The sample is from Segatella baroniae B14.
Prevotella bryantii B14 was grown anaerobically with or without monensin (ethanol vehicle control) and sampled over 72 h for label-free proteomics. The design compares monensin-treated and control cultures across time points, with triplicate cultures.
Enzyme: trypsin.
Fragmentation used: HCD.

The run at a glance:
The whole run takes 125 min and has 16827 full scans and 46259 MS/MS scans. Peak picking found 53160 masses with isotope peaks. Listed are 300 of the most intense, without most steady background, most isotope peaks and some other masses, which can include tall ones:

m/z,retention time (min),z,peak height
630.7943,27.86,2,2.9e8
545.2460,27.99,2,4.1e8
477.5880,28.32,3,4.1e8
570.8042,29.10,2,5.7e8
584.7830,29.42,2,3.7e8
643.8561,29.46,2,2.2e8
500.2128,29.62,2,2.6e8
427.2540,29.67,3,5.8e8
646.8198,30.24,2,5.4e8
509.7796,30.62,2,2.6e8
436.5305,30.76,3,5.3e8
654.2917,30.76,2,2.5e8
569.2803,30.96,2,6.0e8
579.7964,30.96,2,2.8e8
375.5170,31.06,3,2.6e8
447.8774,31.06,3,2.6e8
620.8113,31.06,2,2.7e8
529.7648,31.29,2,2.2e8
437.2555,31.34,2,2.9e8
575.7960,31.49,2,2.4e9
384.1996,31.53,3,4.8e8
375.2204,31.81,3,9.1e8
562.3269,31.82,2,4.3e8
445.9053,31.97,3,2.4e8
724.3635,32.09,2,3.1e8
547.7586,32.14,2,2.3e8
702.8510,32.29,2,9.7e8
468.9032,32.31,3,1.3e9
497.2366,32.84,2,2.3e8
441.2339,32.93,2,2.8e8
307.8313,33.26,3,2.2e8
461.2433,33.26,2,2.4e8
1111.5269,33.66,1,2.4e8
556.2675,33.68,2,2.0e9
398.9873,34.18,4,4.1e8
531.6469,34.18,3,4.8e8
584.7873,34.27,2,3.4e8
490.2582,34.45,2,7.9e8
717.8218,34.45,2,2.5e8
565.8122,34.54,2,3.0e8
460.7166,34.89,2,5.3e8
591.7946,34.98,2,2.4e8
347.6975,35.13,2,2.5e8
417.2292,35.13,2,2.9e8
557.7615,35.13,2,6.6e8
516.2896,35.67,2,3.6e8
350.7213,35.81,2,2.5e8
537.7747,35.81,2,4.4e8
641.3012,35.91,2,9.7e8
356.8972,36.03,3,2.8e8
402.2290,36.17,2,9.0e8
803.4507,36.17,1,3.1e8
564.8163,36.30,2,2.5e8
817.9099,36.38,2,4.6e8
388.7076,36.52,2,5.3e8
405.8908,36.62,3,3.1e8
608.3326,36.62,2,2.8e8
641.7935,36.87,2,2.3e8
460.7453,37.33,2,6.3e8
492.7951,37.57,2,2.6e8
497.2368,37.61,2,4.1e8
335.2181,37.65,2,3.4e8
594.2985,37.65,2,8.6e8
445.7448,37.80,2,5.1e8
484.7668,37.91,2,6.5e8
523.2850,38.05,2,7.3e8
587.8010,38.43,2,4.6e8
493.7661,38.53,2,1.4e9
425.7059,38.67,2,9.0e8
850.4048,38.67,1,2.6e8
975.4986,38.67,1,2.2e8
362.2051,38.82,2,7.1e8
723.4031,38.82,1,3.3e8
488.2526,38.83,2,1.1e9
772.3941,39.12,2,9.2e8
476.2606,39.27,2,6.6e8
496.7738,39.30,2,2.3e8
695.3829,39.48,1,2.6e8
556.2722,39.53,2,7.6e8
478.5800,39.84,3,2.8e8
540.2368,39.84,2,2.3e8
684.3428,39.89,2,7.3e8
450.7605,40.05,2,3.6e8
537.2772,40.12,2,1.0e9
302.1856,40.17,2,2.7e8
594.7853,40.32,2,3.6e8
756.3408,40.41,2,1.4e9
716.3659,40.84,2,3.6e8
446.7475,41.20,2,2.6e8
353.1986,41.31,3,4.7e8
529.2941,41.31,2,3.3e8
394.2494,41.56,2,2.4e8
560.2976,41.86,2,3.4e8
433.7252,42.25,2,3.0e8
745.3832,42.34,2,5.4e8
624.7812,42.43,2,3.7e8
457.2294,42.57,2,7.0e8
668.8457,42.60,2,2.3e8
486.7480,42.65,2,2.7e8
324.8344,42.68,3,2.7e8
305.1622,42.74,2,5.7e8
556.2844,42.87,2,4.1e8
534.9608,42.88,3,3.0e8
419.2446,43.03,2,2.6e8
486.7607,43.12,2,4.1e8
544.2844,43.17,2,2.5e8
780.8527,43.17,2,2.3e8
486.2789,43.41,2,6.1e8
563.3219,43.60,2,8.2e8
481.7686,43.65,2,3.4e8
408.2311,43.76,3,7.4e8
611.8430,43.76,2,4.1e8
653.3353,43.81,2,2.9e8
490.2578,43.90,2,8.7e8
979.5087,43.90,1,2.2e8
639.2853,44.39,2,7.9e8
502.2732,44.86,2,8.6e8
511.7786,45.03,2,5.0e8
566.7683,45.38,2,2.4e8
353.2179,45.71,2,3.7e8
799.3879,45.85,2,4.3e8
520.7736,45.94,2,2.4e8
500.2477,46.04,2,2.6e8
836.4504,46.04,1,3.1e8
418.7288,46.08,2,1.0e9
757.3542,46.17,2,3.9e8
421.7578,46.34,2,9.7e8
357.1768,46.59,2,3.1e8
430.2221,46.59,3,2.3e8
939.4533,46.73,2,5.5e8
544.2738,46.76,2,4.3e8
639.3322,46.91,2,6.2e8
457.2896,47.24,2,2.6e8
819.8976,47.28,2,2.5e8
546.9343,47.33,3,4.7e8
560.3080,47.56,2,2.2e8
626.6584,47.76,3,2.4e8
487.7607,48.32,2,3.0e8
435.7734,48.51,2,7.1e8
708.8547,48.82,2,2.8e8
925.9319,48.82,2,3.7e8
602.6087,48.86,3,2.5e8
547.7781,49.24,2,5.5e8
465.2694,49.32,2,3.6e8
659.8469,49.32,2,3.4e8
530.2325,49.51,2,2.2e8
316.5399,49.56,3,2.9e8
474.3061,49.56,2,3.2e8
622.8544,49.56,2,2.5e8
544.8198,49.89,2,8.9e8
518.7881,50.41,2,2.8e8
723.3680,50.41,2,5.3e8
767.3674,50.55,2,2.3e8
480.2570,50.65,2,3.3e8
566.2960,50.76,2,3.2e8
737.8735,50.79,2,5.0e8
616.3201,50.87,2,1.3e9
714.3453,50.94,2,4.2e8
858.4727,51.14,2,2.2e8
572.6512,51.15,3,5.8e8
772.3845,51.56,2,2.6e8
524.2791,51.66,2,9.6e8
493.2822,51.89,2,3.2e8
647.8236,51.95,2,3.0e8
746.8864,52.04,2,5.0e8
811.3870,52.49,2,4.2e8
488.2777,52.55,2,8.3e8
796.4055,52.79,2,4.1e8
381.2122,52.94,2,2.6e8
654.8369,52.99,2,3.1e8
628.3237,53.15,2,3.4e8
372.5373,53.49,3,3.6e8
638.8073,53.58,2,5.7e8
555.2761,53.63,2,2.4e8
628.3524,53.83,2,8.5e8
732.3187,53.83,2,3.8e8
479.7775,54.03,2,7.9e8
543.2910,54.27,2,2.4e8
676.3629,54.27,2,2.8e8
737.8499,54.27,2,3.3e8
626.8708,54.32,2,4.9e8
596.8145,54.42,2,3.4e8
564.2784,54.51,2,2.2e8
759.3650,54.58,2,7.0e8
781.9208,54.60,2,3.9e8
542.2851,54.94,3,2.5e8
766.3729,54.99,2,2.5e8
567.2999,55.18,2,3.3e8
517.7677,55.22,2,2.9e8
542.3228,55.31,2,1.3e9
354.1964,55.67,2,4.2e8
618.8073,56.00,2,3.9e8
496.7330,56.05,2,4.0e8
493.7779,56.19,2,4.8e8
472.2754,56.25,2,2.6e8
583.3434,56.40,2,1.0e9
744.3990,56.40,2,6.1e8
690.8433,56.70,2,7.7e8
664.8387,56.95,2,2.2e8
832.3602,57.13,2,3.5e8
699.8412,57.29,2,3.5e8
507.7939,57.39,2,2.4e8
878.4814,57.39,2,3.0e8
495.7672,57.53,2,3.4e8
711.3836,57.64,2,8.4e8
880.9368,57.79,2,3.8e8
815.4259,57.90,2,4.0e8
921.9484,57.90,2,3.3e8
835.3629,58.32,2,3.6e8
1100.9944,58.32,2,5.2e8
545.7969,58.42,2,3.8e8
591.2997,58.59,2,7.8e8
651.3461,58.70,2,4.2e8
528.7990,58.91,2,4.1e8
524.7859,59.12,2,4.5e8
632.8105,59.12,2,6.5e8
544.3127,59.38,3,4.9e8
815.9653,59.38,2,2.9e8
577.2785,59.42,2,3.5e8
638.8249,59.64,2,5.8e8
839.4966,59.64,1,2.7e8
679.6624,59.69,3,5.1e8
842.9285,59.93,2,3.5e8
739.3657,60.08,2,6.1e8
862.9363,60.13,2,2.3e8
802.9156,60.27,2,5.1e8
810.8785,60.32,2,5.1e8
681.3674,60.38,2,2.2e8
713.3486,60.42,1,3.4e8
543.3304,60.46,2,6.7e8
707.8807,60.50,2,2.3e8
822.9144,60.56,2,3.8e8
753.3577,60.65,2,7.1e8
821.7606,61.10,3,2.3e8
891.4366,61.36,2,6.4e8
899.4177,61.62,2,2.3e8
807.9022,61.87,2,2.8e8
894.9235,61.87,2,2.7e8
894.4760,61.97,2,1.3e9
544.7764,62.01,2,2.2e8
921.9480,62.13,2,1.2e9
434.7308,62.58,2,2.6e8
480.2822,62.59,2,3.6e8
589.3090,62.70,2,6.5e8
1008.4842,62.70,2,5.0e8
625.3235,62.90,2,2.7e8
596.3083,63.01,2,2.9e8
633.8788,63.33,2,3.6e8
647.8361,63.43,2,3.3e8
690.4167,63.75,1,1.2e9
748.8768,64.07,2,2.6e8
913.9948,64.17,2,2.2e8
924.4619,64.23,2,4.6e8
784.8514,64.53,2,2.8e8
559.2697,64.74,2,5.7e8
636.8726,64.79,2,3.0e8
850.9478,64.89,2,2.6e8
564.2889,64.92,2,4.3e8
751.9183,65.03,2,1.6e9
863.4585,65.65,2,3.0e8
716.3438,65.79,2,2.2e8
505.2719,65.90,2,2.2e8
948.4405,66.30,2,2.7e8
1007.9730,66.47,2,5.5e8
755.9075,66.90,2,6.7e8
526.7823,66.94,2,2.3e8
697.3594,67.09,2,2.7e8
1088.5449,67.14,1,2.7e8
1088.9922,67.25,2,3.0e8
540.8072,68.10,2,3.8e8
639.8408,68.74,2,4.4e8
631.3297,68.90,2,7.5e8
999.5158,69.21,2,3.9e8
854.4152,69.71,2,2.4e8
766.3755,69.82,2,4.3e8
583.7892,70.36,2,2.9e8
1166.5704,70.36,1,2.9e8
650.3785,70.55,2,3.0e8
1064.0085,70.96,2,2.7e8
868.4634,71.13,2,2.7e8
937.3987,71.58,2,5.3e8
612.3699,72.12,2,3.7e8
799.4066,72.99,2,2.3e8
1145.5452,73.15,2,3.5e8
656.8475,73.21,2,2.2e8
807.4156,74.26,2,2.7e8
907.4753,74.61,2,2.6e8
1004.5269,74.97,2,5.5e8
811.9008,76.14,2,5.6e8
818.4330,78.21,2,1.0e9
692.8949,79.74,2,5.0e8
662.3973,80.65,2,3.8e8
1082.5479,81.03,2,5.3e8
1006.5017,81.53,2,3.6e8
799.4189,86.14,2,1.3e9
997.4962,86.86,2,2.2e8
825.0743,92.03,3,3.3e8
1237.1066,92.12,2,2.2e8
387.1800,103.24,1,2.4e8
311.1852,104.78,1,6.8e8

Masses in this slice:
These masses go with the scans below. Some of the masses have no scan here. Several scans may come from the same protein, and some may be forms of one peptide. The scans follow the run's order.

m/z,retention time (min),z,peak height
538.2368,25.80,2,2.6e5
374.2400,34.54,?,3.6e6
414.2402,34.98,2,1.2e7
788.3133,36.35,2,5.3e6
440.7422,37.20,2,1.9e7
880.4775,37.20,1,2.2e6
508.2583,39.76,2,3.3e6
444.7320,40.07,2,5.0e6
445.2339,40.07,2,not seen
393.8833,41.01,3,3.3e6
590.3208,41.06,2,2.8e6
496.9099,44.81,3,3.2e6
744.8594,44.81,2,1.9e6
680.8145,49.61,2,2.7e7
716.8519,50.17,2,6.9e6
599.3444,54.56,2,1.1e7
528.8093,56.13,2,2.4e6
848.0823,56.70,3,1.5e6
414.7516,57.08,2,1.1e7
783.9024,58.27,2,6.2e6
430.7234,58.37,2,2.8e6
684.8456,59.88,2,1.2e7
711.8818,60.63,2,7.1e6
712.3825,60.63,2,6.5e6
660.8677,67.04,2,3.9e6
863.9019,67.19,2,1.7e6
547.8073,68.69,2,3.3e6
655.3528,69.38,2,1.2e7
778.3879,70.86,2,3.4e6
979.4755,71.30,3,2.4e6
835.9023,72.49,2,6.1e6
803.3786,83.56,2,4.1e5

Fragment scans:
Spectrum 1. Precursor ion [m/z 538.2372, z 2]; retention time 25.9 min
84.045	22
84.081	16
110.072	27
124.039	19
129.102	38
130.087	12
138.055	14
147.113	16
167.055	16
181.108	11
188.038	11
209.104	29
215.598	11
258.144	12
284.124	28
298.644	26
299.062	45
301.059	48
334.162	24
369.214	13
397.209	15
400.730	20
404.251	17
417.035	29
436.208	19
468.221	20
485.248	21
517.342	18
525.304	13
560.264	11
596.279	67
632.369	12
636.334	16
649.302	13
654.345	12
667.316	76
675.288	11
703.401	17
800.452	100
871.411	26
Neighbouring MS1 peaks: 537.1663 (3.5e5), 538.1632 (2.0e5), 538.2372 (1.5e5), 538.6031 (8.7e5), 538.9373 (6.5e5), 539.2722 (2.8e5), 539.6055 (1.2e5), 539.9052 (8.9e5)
Match: GM(ox)PVDC(cam)PQR
How sure: 70%
Protein: alpha-L-rhamnosidase (PBR_1225, D8DV25, Segatella baroniae), if the peptide is right
Identified fragments: y4 560.264, y5 675.288, y7 871.411, y7++ 436.208, immonium Q-NH3 84.045

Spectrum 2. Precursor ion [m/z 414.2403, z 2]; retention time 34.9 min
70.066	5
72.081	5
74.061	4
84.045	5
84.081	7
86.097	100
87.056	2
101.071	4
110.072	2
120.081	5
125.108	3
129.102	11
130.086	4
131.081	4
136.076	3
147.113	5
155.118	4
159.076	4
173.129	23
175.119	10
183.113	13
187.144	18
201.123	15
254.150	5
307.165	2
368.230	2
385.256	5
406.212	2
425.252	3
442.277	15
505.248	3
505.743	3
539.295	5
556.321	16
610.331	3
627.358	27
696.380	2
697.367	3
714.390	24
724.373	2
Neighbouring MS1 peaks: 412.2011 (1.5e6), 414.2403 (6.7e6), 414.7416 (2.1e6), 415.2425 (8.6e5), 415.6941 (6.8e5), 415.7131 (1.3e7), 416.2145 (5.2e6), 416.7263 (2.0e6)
Match: LSANGPIR
How sure: 99%
Protein: alpha-L-rhamnosidase (PBR_1225, D8DV25, Segatella baroniae)
Identified fragments: y1 175.119, y3 385.256, y4 442.277, y5 556.321, y6 627.358, y7 714.390, b2 201.123, y3-NH3 368.230, y4-NH3 425.252, y5-NH3 539.295, y6-NH3 610.331, y7-H2O 696.380, y7-NH3 697.367, b2-H2O 183.113, b3-H2O 254.150, a2 173.129, int SA-CO 131.081, int SA 159.076, immonium P 70.066, immonium L/I 86.097, immonium N 87.056

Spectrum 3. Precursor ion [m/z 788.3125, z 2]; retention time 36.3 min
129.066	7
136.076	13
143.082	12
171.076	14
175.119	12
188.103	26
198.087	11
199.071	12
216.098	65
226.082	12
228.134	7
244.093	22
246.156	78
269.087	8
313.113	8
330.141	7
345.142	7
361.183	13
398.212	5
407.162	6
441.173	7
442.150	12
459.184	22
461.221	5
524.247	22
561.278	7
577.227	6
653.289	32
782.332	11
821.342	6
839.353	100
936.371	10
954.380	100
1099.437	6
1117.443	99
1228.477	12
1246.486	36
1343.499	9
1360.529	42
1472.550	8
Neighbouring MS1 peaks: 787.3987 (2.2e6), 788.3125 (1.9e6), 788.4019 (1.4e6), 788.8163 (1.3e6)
Match: NTNEYDGEEYDAR
How sure: 99%
Protein: alpha-L-rhamnosidase (PBR_1225, D8DV25, Segatella baroniae)
Identified fragments: y1 175.119, y2 246.156, y3 361.183, y4 524.247, y5 653.289, y6 782.332, y7 839.353, y8 954.380, y9 1117.443, y10 1246.486, y11 1360.529, b2 216.098, b3 330.141, b4 459.184, y7-H2O 821.342, y8-H2O 936.371, y9-H2O 1099.437, y10-H2O 1228.477, y11-NH3 1343.499, b2-H2O 198.087, b2-NH3 199.071, b3-NH3 313.113, b4-H2O 441.173, a2 188.103, int NE-H2O 226.082, int NE 244.093, int TNE 345.142, immonium Y 136.076

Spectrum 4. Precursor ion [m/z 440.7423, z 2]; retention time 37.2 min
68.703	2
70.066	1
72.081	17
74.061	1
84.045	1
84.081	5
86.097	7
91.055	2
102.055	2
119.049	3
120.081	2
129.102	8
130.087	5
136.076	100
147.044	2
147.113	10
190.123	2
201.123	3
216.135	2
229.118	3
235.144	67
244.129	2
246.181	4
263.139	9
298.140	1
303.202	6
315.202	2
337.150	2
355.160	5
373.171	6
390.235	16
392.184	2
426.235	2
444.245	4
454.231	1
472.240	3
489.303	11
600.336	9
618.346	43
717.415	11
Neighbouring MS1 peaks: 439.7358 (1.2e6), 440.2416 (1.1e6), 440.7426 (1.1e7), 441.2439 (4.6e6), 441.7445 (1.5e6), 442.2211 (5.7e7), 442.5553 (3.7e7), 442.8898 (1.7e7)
Match: YVEVSGVK
How sure: 99%
Protein: alpha-L-rhamnosidase (PBR_1225, D8DV25, Segatella baroniae)
Identified fragments: y1 147.113, y2 246.181, y3 303.202, y4 390.235, y5 489.303, y6 618.346, y7 717.415, b2 263.139, b3 392.184, y1-H2O 129.102, y1-NH3 130.087, y6-H2O 600.336, a2 235.144, int VE-CO 201.123, int VE 229.118, int VSG 244.129, int EVSG 373.171, immonium V 72.081, immonium E-H2O 84.045, immonium K-NH3 84.081, immonium E 102.055, immonium Y 136.076

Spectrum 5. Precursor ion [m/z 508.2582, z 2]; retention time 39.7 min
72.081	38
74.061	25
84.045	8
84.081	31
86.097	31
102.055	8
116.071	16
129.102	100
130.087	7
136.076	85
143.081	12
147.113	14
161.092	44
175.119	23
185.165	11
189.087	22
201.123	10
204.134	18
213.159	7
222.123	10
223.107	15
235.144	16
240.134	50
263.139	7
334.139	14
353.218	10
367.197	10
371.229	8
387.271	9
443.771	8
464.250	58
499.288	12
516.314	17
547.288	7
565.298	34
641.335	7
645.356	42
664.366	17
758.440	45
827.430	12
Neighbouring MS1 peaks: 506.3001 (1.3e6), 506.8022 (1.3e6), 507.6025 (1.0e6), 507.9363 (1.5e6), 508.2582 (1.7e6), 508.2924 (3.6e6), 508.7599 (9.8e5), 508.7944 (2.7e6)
Match: TSYVTPYGK
How sure: 99%
Protein: alpha-L-rhamnosidase (PBR_1225, D8DV25, Segatella baroniae)
Identified fragments: y1 147.113, y2 204.134, y3 367.197, y4 464.250, y5 565.298, y6 664.366, y7 827.430, b2 189.087, y1-H2O 129.102, y1-NH3 130.087, y5-H2O 547.288, b3-H2O 334.139, a1 74.061, a2 161.092, int VT 201.123, int YV-CO 235.144, int YV 263.139, immonium V 72.081, immonium K-NH3 84.081, immonium Y 136.076

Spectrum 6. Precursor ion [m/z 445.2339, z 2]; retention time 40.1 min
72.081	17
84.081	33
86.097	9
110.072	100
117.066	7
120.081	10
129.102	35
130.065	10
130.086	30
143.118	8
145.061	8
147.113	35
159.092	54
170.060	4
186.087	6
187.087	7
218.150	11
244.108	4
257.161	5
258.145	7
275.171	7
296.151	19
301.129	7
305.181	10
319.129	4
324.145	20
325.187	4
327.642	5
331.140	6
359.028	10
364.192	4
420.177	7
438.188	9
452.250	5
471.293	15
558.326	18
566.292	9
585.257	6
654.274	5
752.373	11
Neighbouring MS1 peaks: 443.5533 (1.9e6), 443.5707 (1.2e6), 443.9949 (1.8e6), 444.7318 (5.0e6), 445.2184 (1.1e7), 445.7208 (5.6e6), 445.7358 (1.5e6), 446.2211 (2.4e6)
Match: SGWSPVQK with an M+1 precursor
How sure: 99%
Protein: alpha-L-rhamnosidase (PBR_1225, D8DV25, Segatella baroniae)
Identified fragments: y1 147.113, y2 275.171, y4 471.293, y5 558.326, b2 145.061, b3 331.140, y1-H2O 129.102, y1-NH3 130.086, y2-H2O 257.161, y2-NH3 258.145, y6-NH3++ 364.192, a2 117.066, int PVQ 325.187, immonium V 72.081, immonium K-NH3 84.081, immonium W 159.092

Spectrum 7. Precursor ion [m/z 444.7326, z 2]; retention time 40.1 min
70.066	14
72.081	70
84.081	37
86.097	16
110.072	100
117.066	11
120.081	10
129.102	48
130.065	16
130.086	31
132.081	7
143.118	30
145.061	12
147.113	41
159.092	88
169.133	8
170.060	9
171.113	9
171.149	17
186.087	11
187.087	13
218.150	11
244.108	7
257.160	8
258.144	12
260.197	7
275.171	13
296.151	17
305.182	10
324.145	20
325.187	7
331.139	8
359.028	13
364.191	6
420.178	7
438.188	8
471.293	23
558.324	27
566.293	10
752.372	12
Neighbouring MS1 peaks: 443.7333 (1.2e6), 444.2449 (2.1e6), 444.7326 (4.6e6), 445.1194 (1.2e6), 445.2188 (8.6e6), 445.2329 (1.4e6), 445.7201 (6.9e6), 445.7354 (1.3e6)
Match: SGWSPVQK
How sure: 99%
Protein: alpha-L-rhamnosidase (PBR_1225, D8DV25, Segatella baroniae)
Identified fragments: y1 147.113, y2 275.171, y4 471.293, y5 558.324, b2 145.061, b3 331.139, y1-H2O 129.102, y1-NH3 130.086, y2-H2O 257.160, y2-NH3 258.144, y6-NH3++ 364.191, a2 117.066, int GW 244.108, int PVQ 325.187, immonium P 70.066, immonium V 72.081, immonium K-NH3 84.081, immonium W 159.092
Further peaks fit a co-eluting peptide: HWNFSAK, charge 2, m/z 445.22; its peaks: y2 218.150, y3 305.182, b2 324.145, b3 438.188, y5 566.293, y6 752.372

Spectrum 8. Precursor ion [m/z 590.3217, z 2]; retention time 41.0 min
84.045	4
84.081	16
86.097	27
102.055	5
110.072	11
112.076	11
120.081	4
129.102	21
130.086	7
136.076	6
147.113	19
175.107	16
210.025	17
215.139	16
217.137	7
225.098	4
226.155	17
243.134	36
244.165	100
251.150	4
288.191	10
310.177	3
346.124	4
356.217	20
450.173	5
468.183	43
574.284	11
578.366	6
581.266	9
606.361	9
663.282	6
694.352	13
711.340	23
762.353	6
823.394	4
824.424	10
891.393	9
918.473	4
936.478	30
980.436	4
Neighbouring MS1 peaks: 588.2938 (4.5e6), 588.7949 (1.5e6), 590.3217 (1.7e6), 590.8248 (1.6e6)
Match: LELIHSQDPK
How sure: 99%
Protein: alpha-L-rhamnosidase (PBR_1225, D8DV25, Segatella baroniae)
Identified fragments: y1 147.113, y2 244.165, y5 574.284, y6 711.340, y7 824.424, b2 243.134, b3 356.217, b5 606.361, b8 936.478, y1-H2O 129.102, y1-NH3 130.086, y2-H2O 226.155, b8-H2O 918.473, a2 215.139, a5 578.366, int HS 225.098, int IH 251.150, int HSQD 468.183, immonium E-H2O 84.045, immonium K-NH3 84.081, immonium L/I 86.097, immonium E 102.055, immonium H 110.072

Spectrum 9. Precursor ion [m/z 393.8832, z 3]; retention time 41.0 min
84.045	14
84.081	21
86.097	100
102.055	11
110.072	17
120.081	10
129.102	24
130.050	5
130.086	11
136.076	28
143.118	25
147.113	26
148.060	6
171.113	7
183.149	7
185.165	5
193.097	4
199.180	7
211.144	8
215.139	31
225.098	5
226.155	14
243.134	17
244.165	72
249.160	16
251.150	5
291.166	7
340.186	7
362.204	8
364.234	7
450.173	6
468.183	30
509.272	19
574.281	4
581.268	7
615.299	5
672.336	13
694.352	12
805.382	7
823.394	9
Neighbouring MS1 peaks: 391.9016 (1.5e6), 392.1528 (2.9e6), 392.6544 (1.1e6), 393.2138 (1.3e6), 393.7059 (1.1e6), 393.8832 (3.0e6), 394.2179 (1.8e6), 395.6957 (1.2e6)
Same neutral mass as scan 8, in a different charge state and at about the same time. Recurring here: scan 8's b2, y1, y2 and y5.
Match: LELIHSQDPK
How sure: 90%
Protein: alpha-L-rhamnosidase (PBR_1225, D8DV25, Segatella baroniae)
Identified fragments: y1 147.113, y2 244.165, y5 574.281, b2 243.134, y1-H2O 129.102, y1-NH3 130.086, y2-H2O 226.155, a2 215.139, int HS 225.098, int IH 251.150, int LIH 364.234, int HSQD 468.183, immonium E-H2O 84.045, immonium K-NH3 84.081, immonium L/I 86.097, immonium E 102.055, immonium H 110.072

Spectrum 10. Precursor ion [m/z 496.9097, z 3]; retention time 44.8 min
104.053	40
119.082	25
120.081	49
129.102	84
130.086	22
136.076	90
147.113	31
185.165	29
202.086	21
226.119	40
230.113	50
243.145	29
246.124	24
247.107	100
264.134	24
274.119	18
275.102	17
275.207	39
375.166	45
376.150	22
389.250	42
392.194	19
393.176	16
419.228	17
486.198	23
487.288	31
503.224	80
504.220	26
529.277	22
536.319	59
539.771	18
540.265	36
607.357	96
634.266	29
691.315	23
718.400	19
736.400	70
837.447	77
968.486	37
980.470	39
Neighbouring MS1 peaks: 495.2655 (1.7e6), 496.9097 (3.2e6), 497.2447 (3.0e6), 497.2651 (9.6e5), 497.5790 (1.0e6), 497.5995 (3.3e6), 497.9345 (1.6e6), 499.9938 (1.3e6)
Match: QYTQMTEAFNKK
How sure: 99%
Protein: alpha-L-rhamnosidase (PBR_1225, D8DV25, Segatella baroniae)
Identified fragments: y1 147.113, y2 275.207, y3 389.250, y4 536.319, y5 607.357, y6 736.400, y7 837.447, y7++ 419.228, y8 968.486, b3 393.176, y1-H2O 129.102, y1-NH3 130.086, y9-H2O++ 539.771, y9-NH3++ 540.265, b2-H2O 274.119, b2-NH3 275.102, b3-H2O 375.166, b3-NH3 376.150, b4-H2O 503.224, b5-H2O 634.266, a2 264.134, int TQ 230.113, int NK 243.145, immonium M 104.053, immonium F 120.081, immonium Y 136.076

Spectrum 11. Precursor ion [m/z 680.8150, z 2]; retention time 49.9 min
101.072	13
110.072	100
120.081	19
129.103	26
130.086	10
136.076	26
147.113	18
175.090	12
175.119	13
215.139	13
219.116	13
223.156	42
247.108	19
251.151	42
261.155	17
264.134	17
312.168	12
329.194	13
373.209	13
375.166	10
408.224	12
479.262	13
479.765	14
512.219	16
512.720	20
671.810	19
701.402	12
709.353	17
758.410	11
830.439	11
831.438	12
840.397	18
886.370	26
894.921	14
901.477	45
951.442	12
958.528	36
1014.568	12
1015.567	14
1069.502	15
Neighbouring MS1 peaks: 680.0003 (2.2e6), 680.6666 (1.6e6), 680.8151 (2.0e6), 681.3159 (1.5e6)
Relative to scan 10, the neutral mass is about 128.09 Da lighter. Shared peaks include scan 10's y1. Moved by the same mass: scan 10's y3 to 261.155 (y2 here), y4 to 408.224 (y3 here), y5 to 479.262 (y4 here), y7 to 709.353 (y6 here), y8 to 840.397 (y7 here).
Match: QYTQMTEAFNK
How sure: 99%
Protein: alpha-L-rhamnosidase (PBR_1225, D8DV25, Segatella baroniae)
Identified fragments: y1 147.113, y2 261.155, y3 408.224, y4 479.262, y6 709.353, y7 840.397, y9 1069.502, y1-H2O 129.103, y1-NH3 130.086, b3-H2O 375.166, a1 101.072, a2 264.134, p-H2O++ 671.810, immonium F 120.081, immonium Y 136.076

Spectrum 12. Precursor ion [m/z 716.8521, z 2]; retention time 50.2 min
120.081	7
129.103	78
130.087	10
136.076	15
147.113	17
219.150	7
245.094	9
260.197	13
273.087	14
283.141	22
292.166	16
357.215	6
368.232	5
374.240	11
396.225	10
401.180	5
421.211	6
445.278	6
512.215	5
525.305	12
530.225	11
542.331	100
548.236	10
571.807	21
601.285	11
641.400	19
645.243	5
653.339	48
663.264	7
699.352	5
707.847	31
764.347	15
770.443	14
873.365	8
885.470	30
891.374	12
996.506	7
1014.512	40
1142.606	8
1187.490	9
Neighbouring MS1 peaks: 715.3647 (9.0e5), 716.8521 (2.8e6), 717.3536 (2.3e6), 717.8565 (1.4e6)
Match: KEDFLAYM(ox)VGDK with an M+1 precursor
How sure: 55%
Protein: alpha-L-rhamnosidase (PBR_1225, D8DV25, Segatella baroniae), if the peptide is right
Identified fragments: y1 147.113, y1-H2O 129.103, y1-NH3 130.087, y5-NH3 548.236, immonium F 120.081, immonium Y 136.076

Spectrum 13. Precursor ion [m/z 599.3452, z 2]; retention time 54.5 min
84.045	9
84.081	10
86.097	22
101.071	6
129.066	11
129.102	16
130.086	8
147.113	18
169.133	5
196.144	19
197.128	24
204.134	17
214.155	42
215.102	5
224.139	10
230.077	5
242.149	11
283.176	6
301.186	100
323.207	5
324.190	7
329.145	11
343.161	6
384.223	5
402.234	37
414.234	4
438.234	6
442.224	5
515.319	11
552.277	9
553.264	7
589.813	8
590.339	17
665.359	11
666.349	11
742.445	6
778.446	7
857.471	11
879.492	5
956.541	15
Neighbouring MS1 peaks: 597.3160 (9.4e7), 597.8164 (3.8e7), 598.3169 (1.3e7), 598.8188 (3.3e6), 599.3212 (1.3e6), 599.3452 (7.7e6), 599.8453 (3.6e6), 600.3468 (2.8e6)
Match: QIVDNIITPGK
How sure: 99%
Protein: alpha-L-rhamnosidase (PBR_1225, D8DV25, Segatella baroniae)
Identified fragments: y1 147.113, y2 204.134, y3 301.186, y4 402.234, y5 515.319, y7 742.445, y8 857.471, y9 956.541, b2 242.149, y1-H2O 129.102, y1-NH3 130.086, y3-H2O 283.176, y4-H2O 384.223, b2-H2O 224.139, b3-H2O 323.207, b3-NH3 324.190, b4-H2O 438.234, b5-H2O 552.277, b5-NH3 553.264, b6-H2O 665.359, b6-NH3 666.349, b7-H2O 778.446, b8-H2O 879.492, a1 101.071, a2 214.155, p-H2O++ 590.339, int VD 215.102, int DN 230.077, int VDN 329.145, int DNI 343.161, immonium Q-NH3 84.045, immonium K-NH3 84.081, immonium L/I 86.097

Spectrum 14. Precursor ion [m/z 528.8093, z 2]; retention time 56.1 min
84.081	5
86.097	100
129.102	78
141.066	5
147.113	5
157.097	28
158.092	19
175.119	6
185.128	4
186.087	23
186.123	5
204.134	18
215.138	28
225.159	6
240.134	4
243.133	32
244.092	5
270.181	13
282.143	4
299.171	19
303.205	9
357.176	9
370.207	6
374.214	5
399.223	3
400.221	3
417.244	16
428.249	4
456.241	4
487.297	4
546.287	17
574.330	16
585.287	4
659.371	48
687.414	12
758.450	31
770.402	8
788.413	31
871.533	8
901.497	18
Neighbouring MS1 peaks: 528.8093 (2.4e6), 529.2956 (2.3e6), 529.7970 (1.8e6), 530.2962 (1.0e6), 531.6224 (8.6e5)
Match: NAIAISLAAGR
How sure: 99%
Protein: alpha-L-rhamnosidase (PBR_1225, D8DV25, Segatella baroniae)
Identified fragments: y1 175.119, y4 374.214, y5 487.297, y6 574.330, y7 687.414, y8 758.450, y9 871.533, b2 186.087, b3 299.171, b4 370.207, b3-NH3 282.143, a2 158.092, immonium L/I 86.097

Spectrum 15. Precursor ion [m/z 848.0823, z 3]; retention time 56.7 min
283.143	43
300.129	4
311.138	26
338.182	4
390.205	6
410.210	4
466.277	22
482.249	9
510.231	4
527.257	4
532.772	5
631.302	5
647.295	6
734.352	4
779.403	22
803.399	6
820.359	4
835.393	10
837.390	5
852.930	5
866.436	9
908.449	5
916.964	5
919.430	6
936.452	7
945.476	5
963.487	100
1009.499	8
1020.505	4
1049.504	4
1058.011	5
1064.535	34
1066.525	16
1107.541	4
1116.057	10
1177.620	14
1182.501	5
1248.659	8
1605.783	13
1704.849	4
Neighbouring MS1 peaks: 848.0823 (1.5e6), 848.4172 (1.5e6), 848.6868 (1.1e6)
Match: FYVNGQQVGGNEALTPSPTDYRK with an M+1 precursor
How sure: 99%
Protein: alpha-L-rhamnosidase (PBR_1225, D8DV25, Segatella baroniae)
Identified fragments: y3 466.277, y6 779.403, y6++ 390.205, y7 866.436, y8 963.487, y8++ 482.249, y9 1064.535, y9++ 532.772, y10 1177.620, y11 1248.659, y15 1605.783, y15++ 803.399, y16 1704.849, y16++ 852.930, y17++ 916.964, y19++ 1009.499, y20++ 1066.525, y21++ 1116.057, b2 311.138, b3 410.210, b7 837.390, b8 936.452, y8-H2O 945.476, y17-NH3++ 908.449, y20-NH3++ 1058.011, y21-NH3++ 1107.541, b7-NH3 820.359, b8-NH3 919.430, a2 283.143, int NGQ 300.129

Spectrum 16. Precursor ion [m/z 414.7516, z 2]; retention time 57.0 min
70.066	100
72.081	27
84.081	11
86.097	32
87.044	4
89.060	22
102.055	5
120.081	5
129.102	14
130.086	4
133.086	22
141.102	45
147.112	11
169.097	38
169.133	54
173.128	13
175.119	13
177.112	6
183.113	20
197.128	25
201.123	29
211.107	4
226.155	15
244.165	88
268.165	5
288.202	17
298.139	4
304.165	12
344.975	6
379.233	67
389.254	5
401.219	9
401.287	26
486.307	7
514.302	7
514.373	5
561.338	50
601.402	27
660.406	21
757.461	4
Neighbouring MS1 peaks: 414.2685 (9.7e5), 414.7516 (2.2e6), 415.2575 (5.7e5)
Match: APVFGLPK
How sure: 99%
Protein: alpha-L-rhamnosidase (PBR_1225, D8DV25, Segatella baroniae)
Identified fragments: y1 147.112, y2 244.165, y5 561.338, y6 660.406, y7 757.461, y7++ 379.233, b2 169.097, b3 268.165, y1-H2O 129.102, y1-NH3 130.086, y2-H2O 226.155, a2 141.102, int PV-CO 169.133, int PV 197.128, int VFG 304.165, int PVFG 401.219, int PVFGL 514.302, immonium P 70.066, immonium V 72.081, immonium K-NH3 84.081, immonium L/I 86.097, immonium F 120.081

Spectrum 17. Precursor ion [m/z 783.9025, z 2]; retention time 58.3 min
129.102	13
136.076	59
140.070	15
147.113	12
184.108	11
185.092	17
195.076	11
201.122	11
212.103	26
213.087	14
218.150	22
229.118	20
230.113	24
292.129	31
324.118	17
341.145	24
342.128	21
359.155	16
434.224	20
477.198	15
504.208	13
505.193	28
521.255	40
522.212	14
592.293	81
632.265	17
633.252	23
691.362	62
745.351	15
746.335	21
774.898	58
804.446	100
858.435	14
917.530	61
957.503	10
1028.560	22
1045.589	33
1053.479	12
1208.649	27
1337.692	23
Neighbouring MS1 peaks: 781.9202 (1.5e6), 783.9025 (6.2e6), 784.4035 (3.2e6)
Match: QTEYQILVASSEAK
How sure: 99%
Protein: alpha-L-rhamnosidase (PBR_1225, D8DV25, Segatella baroniae)
Identified fragments: y1 147.113, y2 218.150, y4 434.224, y5 521.255, y6 592.293, y7 691.362, y8 804.446, y9 917.530, y10 1045.589, y11 1208.649, y12 1337.692, b2 230.113, b3 359.155, y1-H2O 129.102, y2-NH3 201.122, b2-H2O 212.103, b2-NH3 213.087, b3-H2O 341.145, b3-NH3 342.128, b4-H2O 504.208, b4-NH3 505.193, b5-H2O 632.265, b5-NH3 633.252, b6-H2O 745.351, b6-NH3 746.335, b7-H2O 858.435, b8-H2O 957.503, p-H2O++ 774.898, int YQ 292.129, immonium Y 136.076

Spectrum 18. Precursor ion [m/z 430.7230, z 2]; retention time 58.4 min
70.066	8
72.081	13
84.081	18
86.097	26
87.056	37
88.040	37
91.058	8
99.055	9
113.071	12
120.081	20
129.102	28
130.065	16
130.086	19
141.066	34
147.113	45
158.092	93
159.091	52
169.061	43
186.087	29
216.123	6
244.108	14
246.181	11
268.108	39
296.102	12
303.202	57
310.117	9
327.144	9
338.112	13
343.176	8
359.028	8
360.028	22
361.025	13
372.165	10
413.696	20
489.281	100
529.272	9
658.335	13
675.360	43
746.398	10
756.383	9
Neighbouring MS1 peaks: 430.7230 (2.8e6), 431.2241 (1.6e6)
Match: NAWWGVK
How sure: 99%
Protein: alpha-L-rhamnosidase (PBR_1225, D8DV25, Segatella baroniae)
Identified fragments: y1 147.113, y2 246.181, y3 303.202, y4 489.281, y5 675.360, y6 746.398, b2 186.087, b3 372.165, y1-H2O 129.102, y1-NH3 130.086, y5-NH3 658.335, b2-NH3 169.061, a1 87.056, a2 158.092, int WG 244.108, int WGV 343.176, immonium V 72.081, immonium K-NH3 84.081, immonium W 159.091

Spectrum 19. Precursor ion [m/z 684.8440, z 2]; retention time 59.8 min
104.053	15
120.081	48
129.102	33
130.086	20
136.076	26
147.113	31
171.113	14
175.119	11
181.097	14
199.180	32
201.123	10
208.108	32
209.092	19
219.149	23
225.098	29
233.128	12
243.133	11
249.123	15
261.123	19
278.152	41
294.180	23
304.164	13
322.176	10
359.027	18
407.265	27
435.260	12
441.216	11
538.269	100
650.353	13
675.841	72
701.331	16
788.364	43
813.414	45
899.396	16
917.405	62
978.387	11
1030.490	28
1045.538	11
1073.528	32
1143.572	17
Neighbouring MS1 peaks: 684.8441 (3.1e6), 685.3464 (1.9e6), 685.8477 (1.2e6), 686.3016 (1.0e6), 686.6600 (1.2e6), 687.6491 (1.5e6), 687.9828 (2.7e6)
Match: QPIIESYPYMK
How sure: 99%
Protein: alpha-L-rhamnosidase (PBR_1225, D8DV25, Segatella baroniae)
Identified fragments: y1 147.113, y2 278.152, y3 441.216, y4 538.269, y5 701.331, y6 788.364, y7 917.405, y8 1030.490, y9 1143.572, y1-H2O 129.102, y1-NH3 130.086, y2-NH3 261.123, y7-H2O 899.396, b2-H2O 208.108, b2-NH3 209.092, b3-NH3 322.176, b4-NH3 435.260, b6-H2O 650.353, b7-H2O 813.414, b9-H2O 1073.528, p-H2O++ 675.841, int IE 243.133, immonium M 104.053, immonium Y 136.076

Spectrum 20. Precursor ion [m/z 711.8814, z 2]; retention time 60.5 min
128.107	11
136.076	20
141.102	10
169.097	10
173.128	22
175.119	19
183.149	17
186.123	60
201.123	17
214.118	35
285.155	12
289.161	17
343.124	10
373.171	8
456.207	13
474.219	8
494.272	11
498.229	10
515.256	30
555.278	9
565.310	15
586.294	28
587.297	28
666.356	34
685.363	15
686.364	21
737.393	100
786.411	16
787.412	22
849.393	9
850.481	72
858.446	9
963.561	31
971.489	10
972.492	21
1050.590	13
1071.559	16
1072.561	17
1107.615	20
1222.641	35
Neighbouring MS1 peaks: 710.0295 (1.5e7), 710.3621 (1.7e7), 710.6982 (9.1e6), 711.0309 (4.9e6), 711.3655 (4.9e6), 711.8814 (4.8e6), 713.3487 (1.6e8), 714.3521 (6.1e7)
Match: VTDGSLIATAYGVR
How sure: 99%
Protein: alpha-L-rhamnosidase (PBR_1225, D8DV25, Segatella baroniae)
Identified fragments: y1 175.119, y4 494.272, y5 565.310, y6 666.356, y7 737.393, y8 850.481, y9 963.561, y10 1050.590, y11 1107.615, y12 1222.641, b2 201.123, b4 373.171, b7 686.364, b6-H2O 555.278, a2 173.128, immonium Y 136.076

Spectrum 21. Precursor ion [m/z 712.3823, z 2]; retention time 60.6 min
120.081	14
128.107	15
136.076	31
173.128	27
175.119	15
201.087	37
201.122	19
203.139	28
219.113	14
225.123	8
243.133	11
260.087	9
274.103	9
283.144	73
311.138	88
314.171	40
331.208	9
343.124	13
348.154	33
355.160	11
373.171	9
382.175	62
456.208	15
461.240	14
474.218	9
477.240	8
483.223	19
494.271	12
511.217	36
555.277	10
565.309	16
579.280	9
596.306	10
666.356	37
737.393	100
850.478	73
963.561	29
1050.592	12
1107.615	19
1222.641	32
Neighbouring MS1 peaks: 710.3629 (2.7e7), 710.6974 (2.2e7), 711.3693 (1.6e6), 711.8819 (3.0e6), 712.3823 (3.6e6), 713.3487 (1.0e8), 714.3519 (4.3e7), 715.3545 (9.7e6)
Match: VTDGSLIATAYGVR with an M+1 precursor
How sure: 99%
Protein: alpha-L-rhamnosidase (PBR_1225, D8DV25, Segatella baroniae)
Identified fragments: y1 175.119, y3 331.208, y4 494.271, y5 565.309, y6 666.356, y7 737.393, y8 850.478, y9 963.561, y10 1050.592, y11 1107.615, y12 1222.641, b2 201.122, b4 373.171, y4-NH3 477.240, b4-H2O 355.160, b6-H2O 555.277, a2 173.128, int DGS 260.087, int TDG 274.103, immonium Y 136.076

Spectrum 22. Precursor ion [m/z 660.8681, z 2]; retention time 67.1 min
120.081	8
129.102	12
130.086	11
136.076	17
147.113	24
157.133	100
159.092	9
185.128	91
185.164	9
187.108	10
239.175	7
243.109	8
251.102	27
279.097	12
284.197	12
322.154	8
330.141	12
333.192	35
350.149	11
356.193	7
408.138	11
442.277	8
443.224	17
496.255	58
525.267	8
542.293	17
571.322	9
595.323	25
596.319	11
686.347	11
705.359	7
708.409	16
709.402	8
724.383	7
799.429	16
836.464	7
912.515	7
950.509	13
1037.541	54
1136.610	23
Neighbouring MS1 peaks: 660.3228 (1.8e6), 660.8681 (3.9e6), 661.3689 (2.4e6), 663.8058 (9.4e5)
Match: ALVSNQLVYWK
How sure: 99%
Protein: alpha-L-rhamnosidase (PBR_1225, D8DV25, Segatella baroniae)
Identified fragments: y1 147.113, y2 333.192, y3 496.255, y4 595.323, y5 708.409, y6 836.464, y7 950.509, y8 1037.541, y9 1136.610, b2 185.128, b3 284.197, y1-H2O 129.102, y1-NH3 130.086, a2 157.133, int VS 187.108, int NQ 243.109, int YW-CO 322.154, int SNQ 330.141, int YW 350.149, int NQL 356.193, int SNQL 443.224, immonium Y 136.076, immonium W 159.092

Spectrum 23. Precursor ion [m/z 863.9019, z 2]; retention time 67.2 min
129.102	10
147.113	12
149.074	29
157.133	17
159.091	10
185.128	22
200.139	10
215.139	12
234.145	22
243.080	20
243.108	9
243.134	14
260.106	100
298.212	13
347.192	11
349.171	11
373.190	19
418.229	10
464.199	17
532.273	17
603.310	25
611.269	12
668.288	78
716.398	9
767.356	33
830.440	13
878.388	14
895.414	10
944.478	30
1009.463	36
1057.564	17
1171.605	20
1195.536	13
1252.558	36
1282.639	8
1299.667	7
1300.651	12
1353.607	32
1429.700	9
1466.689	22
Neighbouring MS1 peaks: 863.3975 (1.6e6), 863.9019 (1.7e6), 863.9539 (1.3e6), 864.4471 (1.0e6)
Match: MQLTGWNQVGFDDSK with an M+1 precursor
How sure: 99%
Protein: alpha-L-rhamnosidase (PBR_1225, D8DV25, Segatella baroniae)
Identified fragments: y1 147.113, y2 234.145, y3 349.171, y4 464.199, y5 611.269, y6 668.288, y7 767.356, y8 895.414, y9 1009.463, y10 1195.536, y11 1252.558, y12 1353.607, y13 1466.689, b2 260.106, b3 373.190, y1-H2O 129.102, y8-NH3 878.388, b2-NH3 243.080, int LT 215.139, int NQ 243.108, immonium W 159.091

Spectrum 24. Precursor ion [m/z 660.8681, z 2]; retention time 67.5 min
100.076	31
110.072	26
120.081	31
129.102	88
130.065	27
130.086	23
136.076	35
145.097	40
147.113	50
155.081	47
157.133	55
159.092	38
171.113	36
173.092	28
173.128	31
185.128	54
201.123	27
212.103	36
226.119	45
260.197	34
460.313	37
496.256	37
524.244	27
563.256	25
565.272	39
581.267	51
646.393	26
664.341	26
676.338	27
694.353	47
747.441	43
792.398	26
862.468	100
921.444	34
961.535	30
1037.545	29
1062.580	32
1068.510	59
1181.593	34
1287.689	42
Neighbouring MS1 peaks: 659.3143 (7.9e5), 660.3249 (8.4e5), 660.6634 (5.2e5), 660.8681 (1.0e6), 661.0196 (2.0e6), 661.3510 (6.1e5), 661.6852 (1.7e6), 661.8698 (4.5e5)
The same precursor as scan 22 and at about the same time. Shared peaks include that scan's b2, y1, y3 and y8.
Match: ALVSNQLVYWK
How sure: 90%
Protein: alpha-L-rhamnosidase (PBR_1225, D8DV25, Segatella baroniae)
Identified fragments: y1 147.113, y3 496.256, y8 1037.545, b2 185.128, y1-H2O 129.102, y1-NH3 130.086, a2 157.133, immonium Y 136.076, immonium W 159.092
Further peaks fit a co-eluting peptide: LGTVDHAPQTVDTWSLLK, charge 3, m/z 661.02; its peaks: b2 171.113, y2 260.197, y4 460.313, y5 646.393, b7 694.353, y6 747.441, y7 862.468, y8 961.535, y9 1062.580, y11 1287.689

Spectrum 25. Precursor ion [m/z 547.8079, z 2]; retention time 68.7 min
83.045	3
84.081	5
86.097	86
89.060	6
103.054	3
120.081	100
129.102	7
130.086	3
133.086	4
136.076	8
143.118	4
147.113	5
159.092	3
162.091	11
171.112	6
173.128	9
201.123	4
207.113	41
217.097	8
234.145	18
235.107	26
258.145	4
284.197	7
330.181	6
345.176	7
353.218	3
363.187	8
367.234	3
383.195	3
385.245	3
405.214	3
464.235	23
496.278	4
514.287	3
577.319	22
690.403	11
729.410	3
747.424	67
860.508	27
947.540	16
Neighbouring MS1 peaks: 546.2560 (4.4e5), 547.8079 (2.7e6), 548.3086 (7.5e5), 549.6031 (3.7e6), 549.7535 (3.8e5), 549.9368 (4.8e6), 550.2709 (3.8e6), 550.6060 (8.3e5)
Match: FSIGLLTESK
How sure: 99%
Protein: alpha-L-rhamnosidase (PBR_1225, D8DV25, Segatella baroniae)
Identified fragments: y1 147.113, y2 234.145, y3 363.187, y4 464.235, y5 577.319, y6 690.403, y7 747.424, y8 860.508, y9 947.540, b2 235.107, b4 405.214, y1-H2O 129.102, y1-NH3 130.086, y3-H2O 345.176, y7-H2O 729.410, b2-H2O 217.097, b3-H2O 330.181, a2 207.113, int IG-CO 143.118, int IG 171.112, int SI-CO 173.128, int SI 201.123, int SIG 258.145, int IGL 284.197, int GLLT 385.245, immonium K-NH3 84.081, immonium L/I 86.097, immonium F 120.081

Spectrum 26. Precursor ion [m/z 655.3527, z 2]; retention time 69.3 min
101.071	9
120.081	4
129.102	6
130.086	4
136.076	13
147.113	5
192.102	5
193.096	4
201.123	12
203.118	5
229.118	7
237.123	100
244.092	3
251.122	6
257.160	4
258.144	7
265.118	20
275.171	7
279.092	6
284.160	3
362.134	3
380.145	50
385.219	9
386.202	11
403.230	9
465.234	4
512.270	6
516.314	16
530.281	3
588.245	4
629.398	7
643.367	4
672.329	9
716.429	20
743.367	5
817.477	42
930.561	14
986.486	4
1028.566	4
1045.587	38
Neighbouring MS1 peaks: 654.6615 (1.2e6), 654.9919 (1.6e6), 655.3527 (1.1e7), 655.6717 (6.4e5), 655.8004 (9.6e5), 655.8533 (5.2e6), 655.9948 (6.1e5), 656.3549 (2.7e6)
Match: TYDITSLLQQK
How sure: 99%
Protein: alpha-L-rhamnosidase (PBR_1225, D8DV25, Segatella baroniae)
Identified fragments: y1 147.113, y2 275.171, y3 403.230, y4 516.314, y5 629.398, y6 716.429, y7 817.477, y8 930.561, y9 1045.587, b2 265.118, b3 380.145, y1-H2O 129.102, y1-NH3 130.086, y2-H2O 257.160, y2-NH3 258.144, y3-H2O 385.219, y3-NH3 386.202, y9-NH3 1028.566, b3-H2O 362.134, a2 237.123, int SL 201.123, int DI 229.118, immonium Q 101.071, immonium Y 136.076

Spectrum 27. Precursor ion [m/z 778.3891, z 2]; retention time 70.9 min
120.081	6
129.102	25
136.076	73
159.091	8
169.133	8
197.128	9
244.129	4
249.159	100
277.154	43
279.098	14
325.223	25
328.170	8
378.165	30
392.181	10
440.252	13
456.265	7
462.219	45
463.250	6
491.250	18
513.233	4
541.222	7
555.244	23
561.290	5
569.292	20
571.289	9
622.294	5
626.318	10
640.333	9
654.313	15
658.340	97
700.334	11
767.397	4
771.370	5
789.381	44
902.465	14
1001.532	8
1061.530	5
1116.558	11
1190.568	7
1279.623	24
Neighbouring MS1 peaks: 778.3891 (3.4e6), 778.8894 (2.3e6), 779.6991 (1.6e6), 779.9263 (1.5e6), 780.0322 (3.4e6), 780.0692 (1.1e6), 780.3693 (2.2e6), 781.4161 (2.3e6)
Match: YIYDVIMPVKDEA
How sure: 99%
Protein: alpha-L-rhamnosidase (PBR_1225, D8DV25, Segatella baroniae)
Identified fragments: y4 462.219, y5 561.290, y6 658.340, y7 789.381, y8 902.465, y9 1001.532, y10 1116.558, y11 1279.623, b2 277.154, b4 555.244, b5 654.313, b6 767.397, y6-H2O 640.333, y7-H2O 771.370, a2 249.159, a5 626.318, int PV-CO 169.133, int PV 197.128, int KD 244.129, int YD 279.098, int PVK 325.223, int MPV 328.170, int YDV 378.165, int IYD 392.181, int PVKD 440.252, int MPVK 456.265, int IYDV 491.250, int PVKDE 569.292, immonium Y 136.076

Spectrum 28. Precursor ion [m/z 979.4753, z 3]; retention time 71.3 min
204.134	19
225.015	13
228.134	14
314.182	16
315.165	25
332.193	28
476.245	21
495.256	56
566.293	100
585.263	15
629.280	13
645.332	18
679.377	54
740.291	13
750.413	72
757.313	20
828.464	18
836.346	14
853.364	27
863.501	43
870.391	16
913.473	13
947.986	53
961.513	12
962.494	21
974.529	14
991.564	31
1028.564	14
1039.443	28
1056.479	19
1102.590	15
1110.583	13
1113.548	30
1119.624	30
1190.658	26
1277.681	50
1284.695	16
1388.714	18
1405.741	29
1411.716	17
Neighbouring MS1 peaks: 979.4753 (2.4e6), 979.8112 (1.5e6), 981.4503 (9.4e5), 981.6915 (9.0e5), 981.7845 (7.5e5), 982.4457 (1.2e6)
Match: LNNNEGDLWNSSSVQSAQQLAIAYQGK with an M+1 precursor
How sure: 95%
Protein: alpha-L-rhamnosidase (PBR_1225, D8DV25, Segatella baroniae)
Identified fragments: y2 204.134, y3 332.193, y4 495.256, y5 566.293, y6 679.377, y7 750.413, y8 863.501, y9 991.564, y10 1119.624, y11 1190.658, y12 1277.681, y13 1405.741, b2 228.134, b5 585.263, b7 757.313, b8 870.391, b9 1056.479, y3-NH3 315.165, y9-NH3 974.529, y10-NH3 1102.590, y13-NH3 1388.714, b7-NH3 740.291, b8-NH3 853.364, b9-NH3 1039.443, a3 314.182

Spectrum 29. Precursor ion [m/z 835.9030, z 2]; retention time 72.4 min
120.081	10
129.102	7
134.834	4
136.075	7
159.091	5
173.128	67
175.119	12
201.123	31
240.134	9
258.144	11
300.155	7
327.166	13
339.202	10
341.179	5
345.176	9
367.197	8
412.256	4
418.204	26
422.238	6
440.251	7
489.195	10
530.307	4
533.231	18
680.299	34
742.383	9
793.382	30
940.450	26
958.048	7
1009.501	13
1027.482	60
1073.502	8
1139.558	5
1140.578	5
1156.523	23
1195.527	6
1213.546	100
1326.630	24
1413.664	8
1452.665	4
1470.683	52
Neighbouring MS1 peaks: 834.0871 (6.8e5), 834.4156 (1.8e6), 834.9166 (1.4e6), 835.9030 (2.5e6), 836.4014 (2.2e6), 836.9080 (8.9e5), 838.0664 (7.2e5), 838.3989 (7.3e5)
Match: TVGSLGESFLFDNER
How sure: 99%
Protein: alpha-L-rhamnosidase (PBR_1225, D8DV25, Segatella baroniae)
Identified fragments: y1 175.119, y3 418.204, y4 533.231, y5 680.299, y6 793.382, y7 940.450, y8 1027.482, y9 1156.523, y10 1213.546, y11 1326.630, y12 1413.664, y13 1470.683, b2 201.123, b3 258.144, b4 345.176, y10-H2O 1195.527, y13-H2O 1452.665, b3-H2O 240.134, b4-H2O 327.166, b5-H2O 440.251, a2 173.128, int LGE 300.155, immonium F 120.081

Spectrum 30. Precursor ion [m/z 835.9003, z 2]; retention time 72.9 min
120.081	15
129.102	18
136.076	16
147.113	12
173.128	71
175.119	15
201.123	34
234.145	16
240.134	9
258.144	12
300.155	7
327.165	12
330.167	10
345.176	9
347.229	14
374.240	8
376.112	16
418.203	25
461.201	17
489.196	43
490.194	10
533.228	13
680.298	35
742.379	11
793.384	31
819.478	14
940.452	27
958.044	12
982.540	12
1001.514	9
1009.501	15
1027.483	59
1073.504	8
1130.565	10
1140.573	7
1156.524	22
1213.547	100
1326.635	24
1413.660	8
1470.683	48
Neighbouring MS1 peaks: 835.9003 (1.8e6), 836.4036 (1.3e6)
The same precursor as scan 29 and at about the same time. Recurring here: that scan's y6, y7, y8, y9, y10, y11, y12 and y13.
Match: TVGSLGESFLFDNER
How sure: 99%
Protein: alpha-L-rhamnosidase (PBR_1225, D8DV25, Segatella baroniae)
Identified fragments: y1 175.119, y3 418.203, y4 533.228, y5 680.298, y6 793.384, y7 940.452, y8 1027.483, y9 1156.524, y10 1213.547, y11 1326.635, y12 1413.660, y13 1470.683, b2 201.123, b3 258.144, b4 345.176, b3-H2O 240.134, b4-H2O 327.165, a2 173.128, int LGE 300.155, immonium F 120.081

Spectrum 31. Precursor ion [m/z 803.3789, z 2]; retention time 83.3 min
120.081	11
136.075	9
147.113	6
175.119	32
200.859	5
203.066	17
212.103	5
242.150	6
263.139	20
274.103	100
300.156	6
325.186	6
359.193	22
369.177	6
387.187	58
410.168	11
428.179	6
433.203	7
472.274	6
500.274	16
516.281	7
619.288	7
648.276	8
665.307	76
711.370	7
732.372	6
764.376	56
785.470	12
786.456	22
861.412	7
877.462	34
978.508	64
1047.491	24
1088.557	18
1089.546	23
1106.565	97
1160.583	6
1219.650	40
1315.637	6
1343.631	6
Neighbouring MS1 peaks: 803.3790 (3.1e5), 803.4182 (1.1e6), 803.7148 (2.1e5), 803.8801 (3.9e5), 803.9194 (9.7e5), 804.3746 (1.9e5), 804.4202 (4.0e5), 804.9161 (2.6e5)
Match: N(deam)GATTIWELWNGDK
How sure: 85%
Protein: alpha-L-rhamnosidase (PBR_1225, D8DV25, Segatella baroniae)
Identified fragments: y1 147.113, y4 433.203, y5 619.288, y6 732.372, y7 861.412, y8 1047.491, y9 1160.583, b5-H2O 428.179

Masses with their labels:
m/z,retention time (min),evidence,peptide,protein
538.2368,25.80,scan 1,GM(ox)PVDC(cam)PQR (uncertain),"alpha-L-rhamnosidase (D8DV25), if the peptide is right"
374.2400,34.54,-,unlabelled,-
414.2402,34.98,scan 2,LSANGPIR,alpha-L-rhamnosidase (D8DV25)
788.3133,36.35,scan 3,NTNEYDGEEYDAR,alpha-L-rhamnosidase (D8DV25)
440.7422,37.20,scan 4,YVEVSGVK,alpha-L-rhamnosidase (D8DV25)
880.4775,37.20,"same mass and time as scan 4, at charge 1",YVEVSGVK,alpha-L-rhamnosidase (D8DV25)
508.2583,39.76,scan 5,TSYVTPYGK,alpha-L-rhamnosidase (D8DV25)
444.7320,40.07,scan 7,SGWSPVQK,alpha-L-rhamnosidase (D8DV25)
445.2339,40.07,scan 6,SGWSPVQK with an M+1 precursor,alpha-L-rhamnosidase (D8DV25)
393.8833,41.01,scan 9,LELIHSQDPK,alpha-L-rhamnosidase (D8DV25)
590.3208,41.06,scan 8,LELIHSQDPK,alpha-L-rhamnosidase (D8DV25)
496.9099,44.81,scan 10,QYTQMTEAFNKK,alpha-L-rhamnosidase (D8DV25)
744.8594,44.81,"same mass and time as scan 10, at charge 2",QYTQMTEAFNKK,alpha-L-rhamnosidase (D8DV25)
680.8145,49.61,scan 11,QYTQMTEAFNK,alpha-L-rhamnosidase (D8DV25)
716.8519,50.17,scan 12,KEDFLAYM(ox)VGDK with an M+1 precursor (uncertain),"alpha-L-rhamnosidase (D8DV25), if the peptide is right"
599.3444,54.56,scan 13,QIVDNIITPGK,alpha-L-rhamnosidase (D8DV25)
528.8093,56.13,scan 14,NAIAISLAAGR,alpha-L-rhamnosidase (D8DV25)
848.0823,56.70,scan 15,FYVNGQQVGGNEALTPSPTDYRK with an M+1 precursor,alpha-L-rhamnosidase (D8DV25)
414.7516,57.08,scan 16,APVFGLPK,alpha-L-rhamnosidase (D8DV25)
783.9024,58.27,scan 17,QTEYQILVASSEAK,alpha-L-rhamnosidase (D8DV25)
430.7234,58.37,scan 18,NAWWGVK,alpha-L-rhamnosidase (D8DV25)
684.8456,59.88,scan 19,QPIIESYPYMK,alpha-L-rhamnosidase (D8DV25)
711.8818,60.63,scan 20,VTDGSLIATAYGVR,alpha-L-rhamnosidase (D8DV25)
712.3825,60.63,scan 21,VTDGSLIATAYGVR with an M+1 precursor,alpha-L-rhamnosidase (D8DV25)
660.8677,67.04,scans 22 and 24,ALVSNQLVYWK,alpha-L-rhamnosidase (D8DV25)
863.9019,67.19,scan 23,MQLTGWNQVGFDDSK with an M+1 precursor,alpha-L-rhamnosidase (D8DV25)
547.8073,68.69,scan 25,FSIGLLTESK,alpha-L-rhamnosidase (D8DV25)
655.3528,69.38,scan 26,TYDITSLLQQK,alpha-L-rhamnosidase (D8DV25)
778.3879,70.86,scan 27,YIYDVIMPVKDEA,alpha-L-rhamnosidase (D8DV25)
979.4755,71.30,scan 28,LNNNEGDLWNSSSVQSAQQLAIAYQGK with an M+1 precursor,alpha-L-rhamnosidase (D8DV25)
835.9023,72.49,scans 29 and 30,TVGSLGESFLFDNER,alpha-L-rhamnosidase (D8DV25)
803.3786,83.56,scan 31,N(deam)GATTIWELWNGDK,alpha-L-rhamnosidase (D8DV25)

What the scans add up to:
- Scans 2, 3, 4, 5, 6, 7, 8, 9, 10, 11, 13, 14, 15, 16, 17, 18, 19, 20, 21, 22, 23, 24, 25, 26, 27, 28, 29, 30 and 31: 24 peptides of alpha-L-rhamnosidase (PBR_1225, D8DV25, Segatella baroniae). These scans cover residues 60-111, 121-138, 191-213, 219-240, 252-259, 284-319, 433-440, 475-481, 505-519, 574-584, 615-624, 626-639, 663-674, 725-735, 779-792, 848-856 and 897-909 of its 1251 residues. Scans 1 and 12 may belong here too.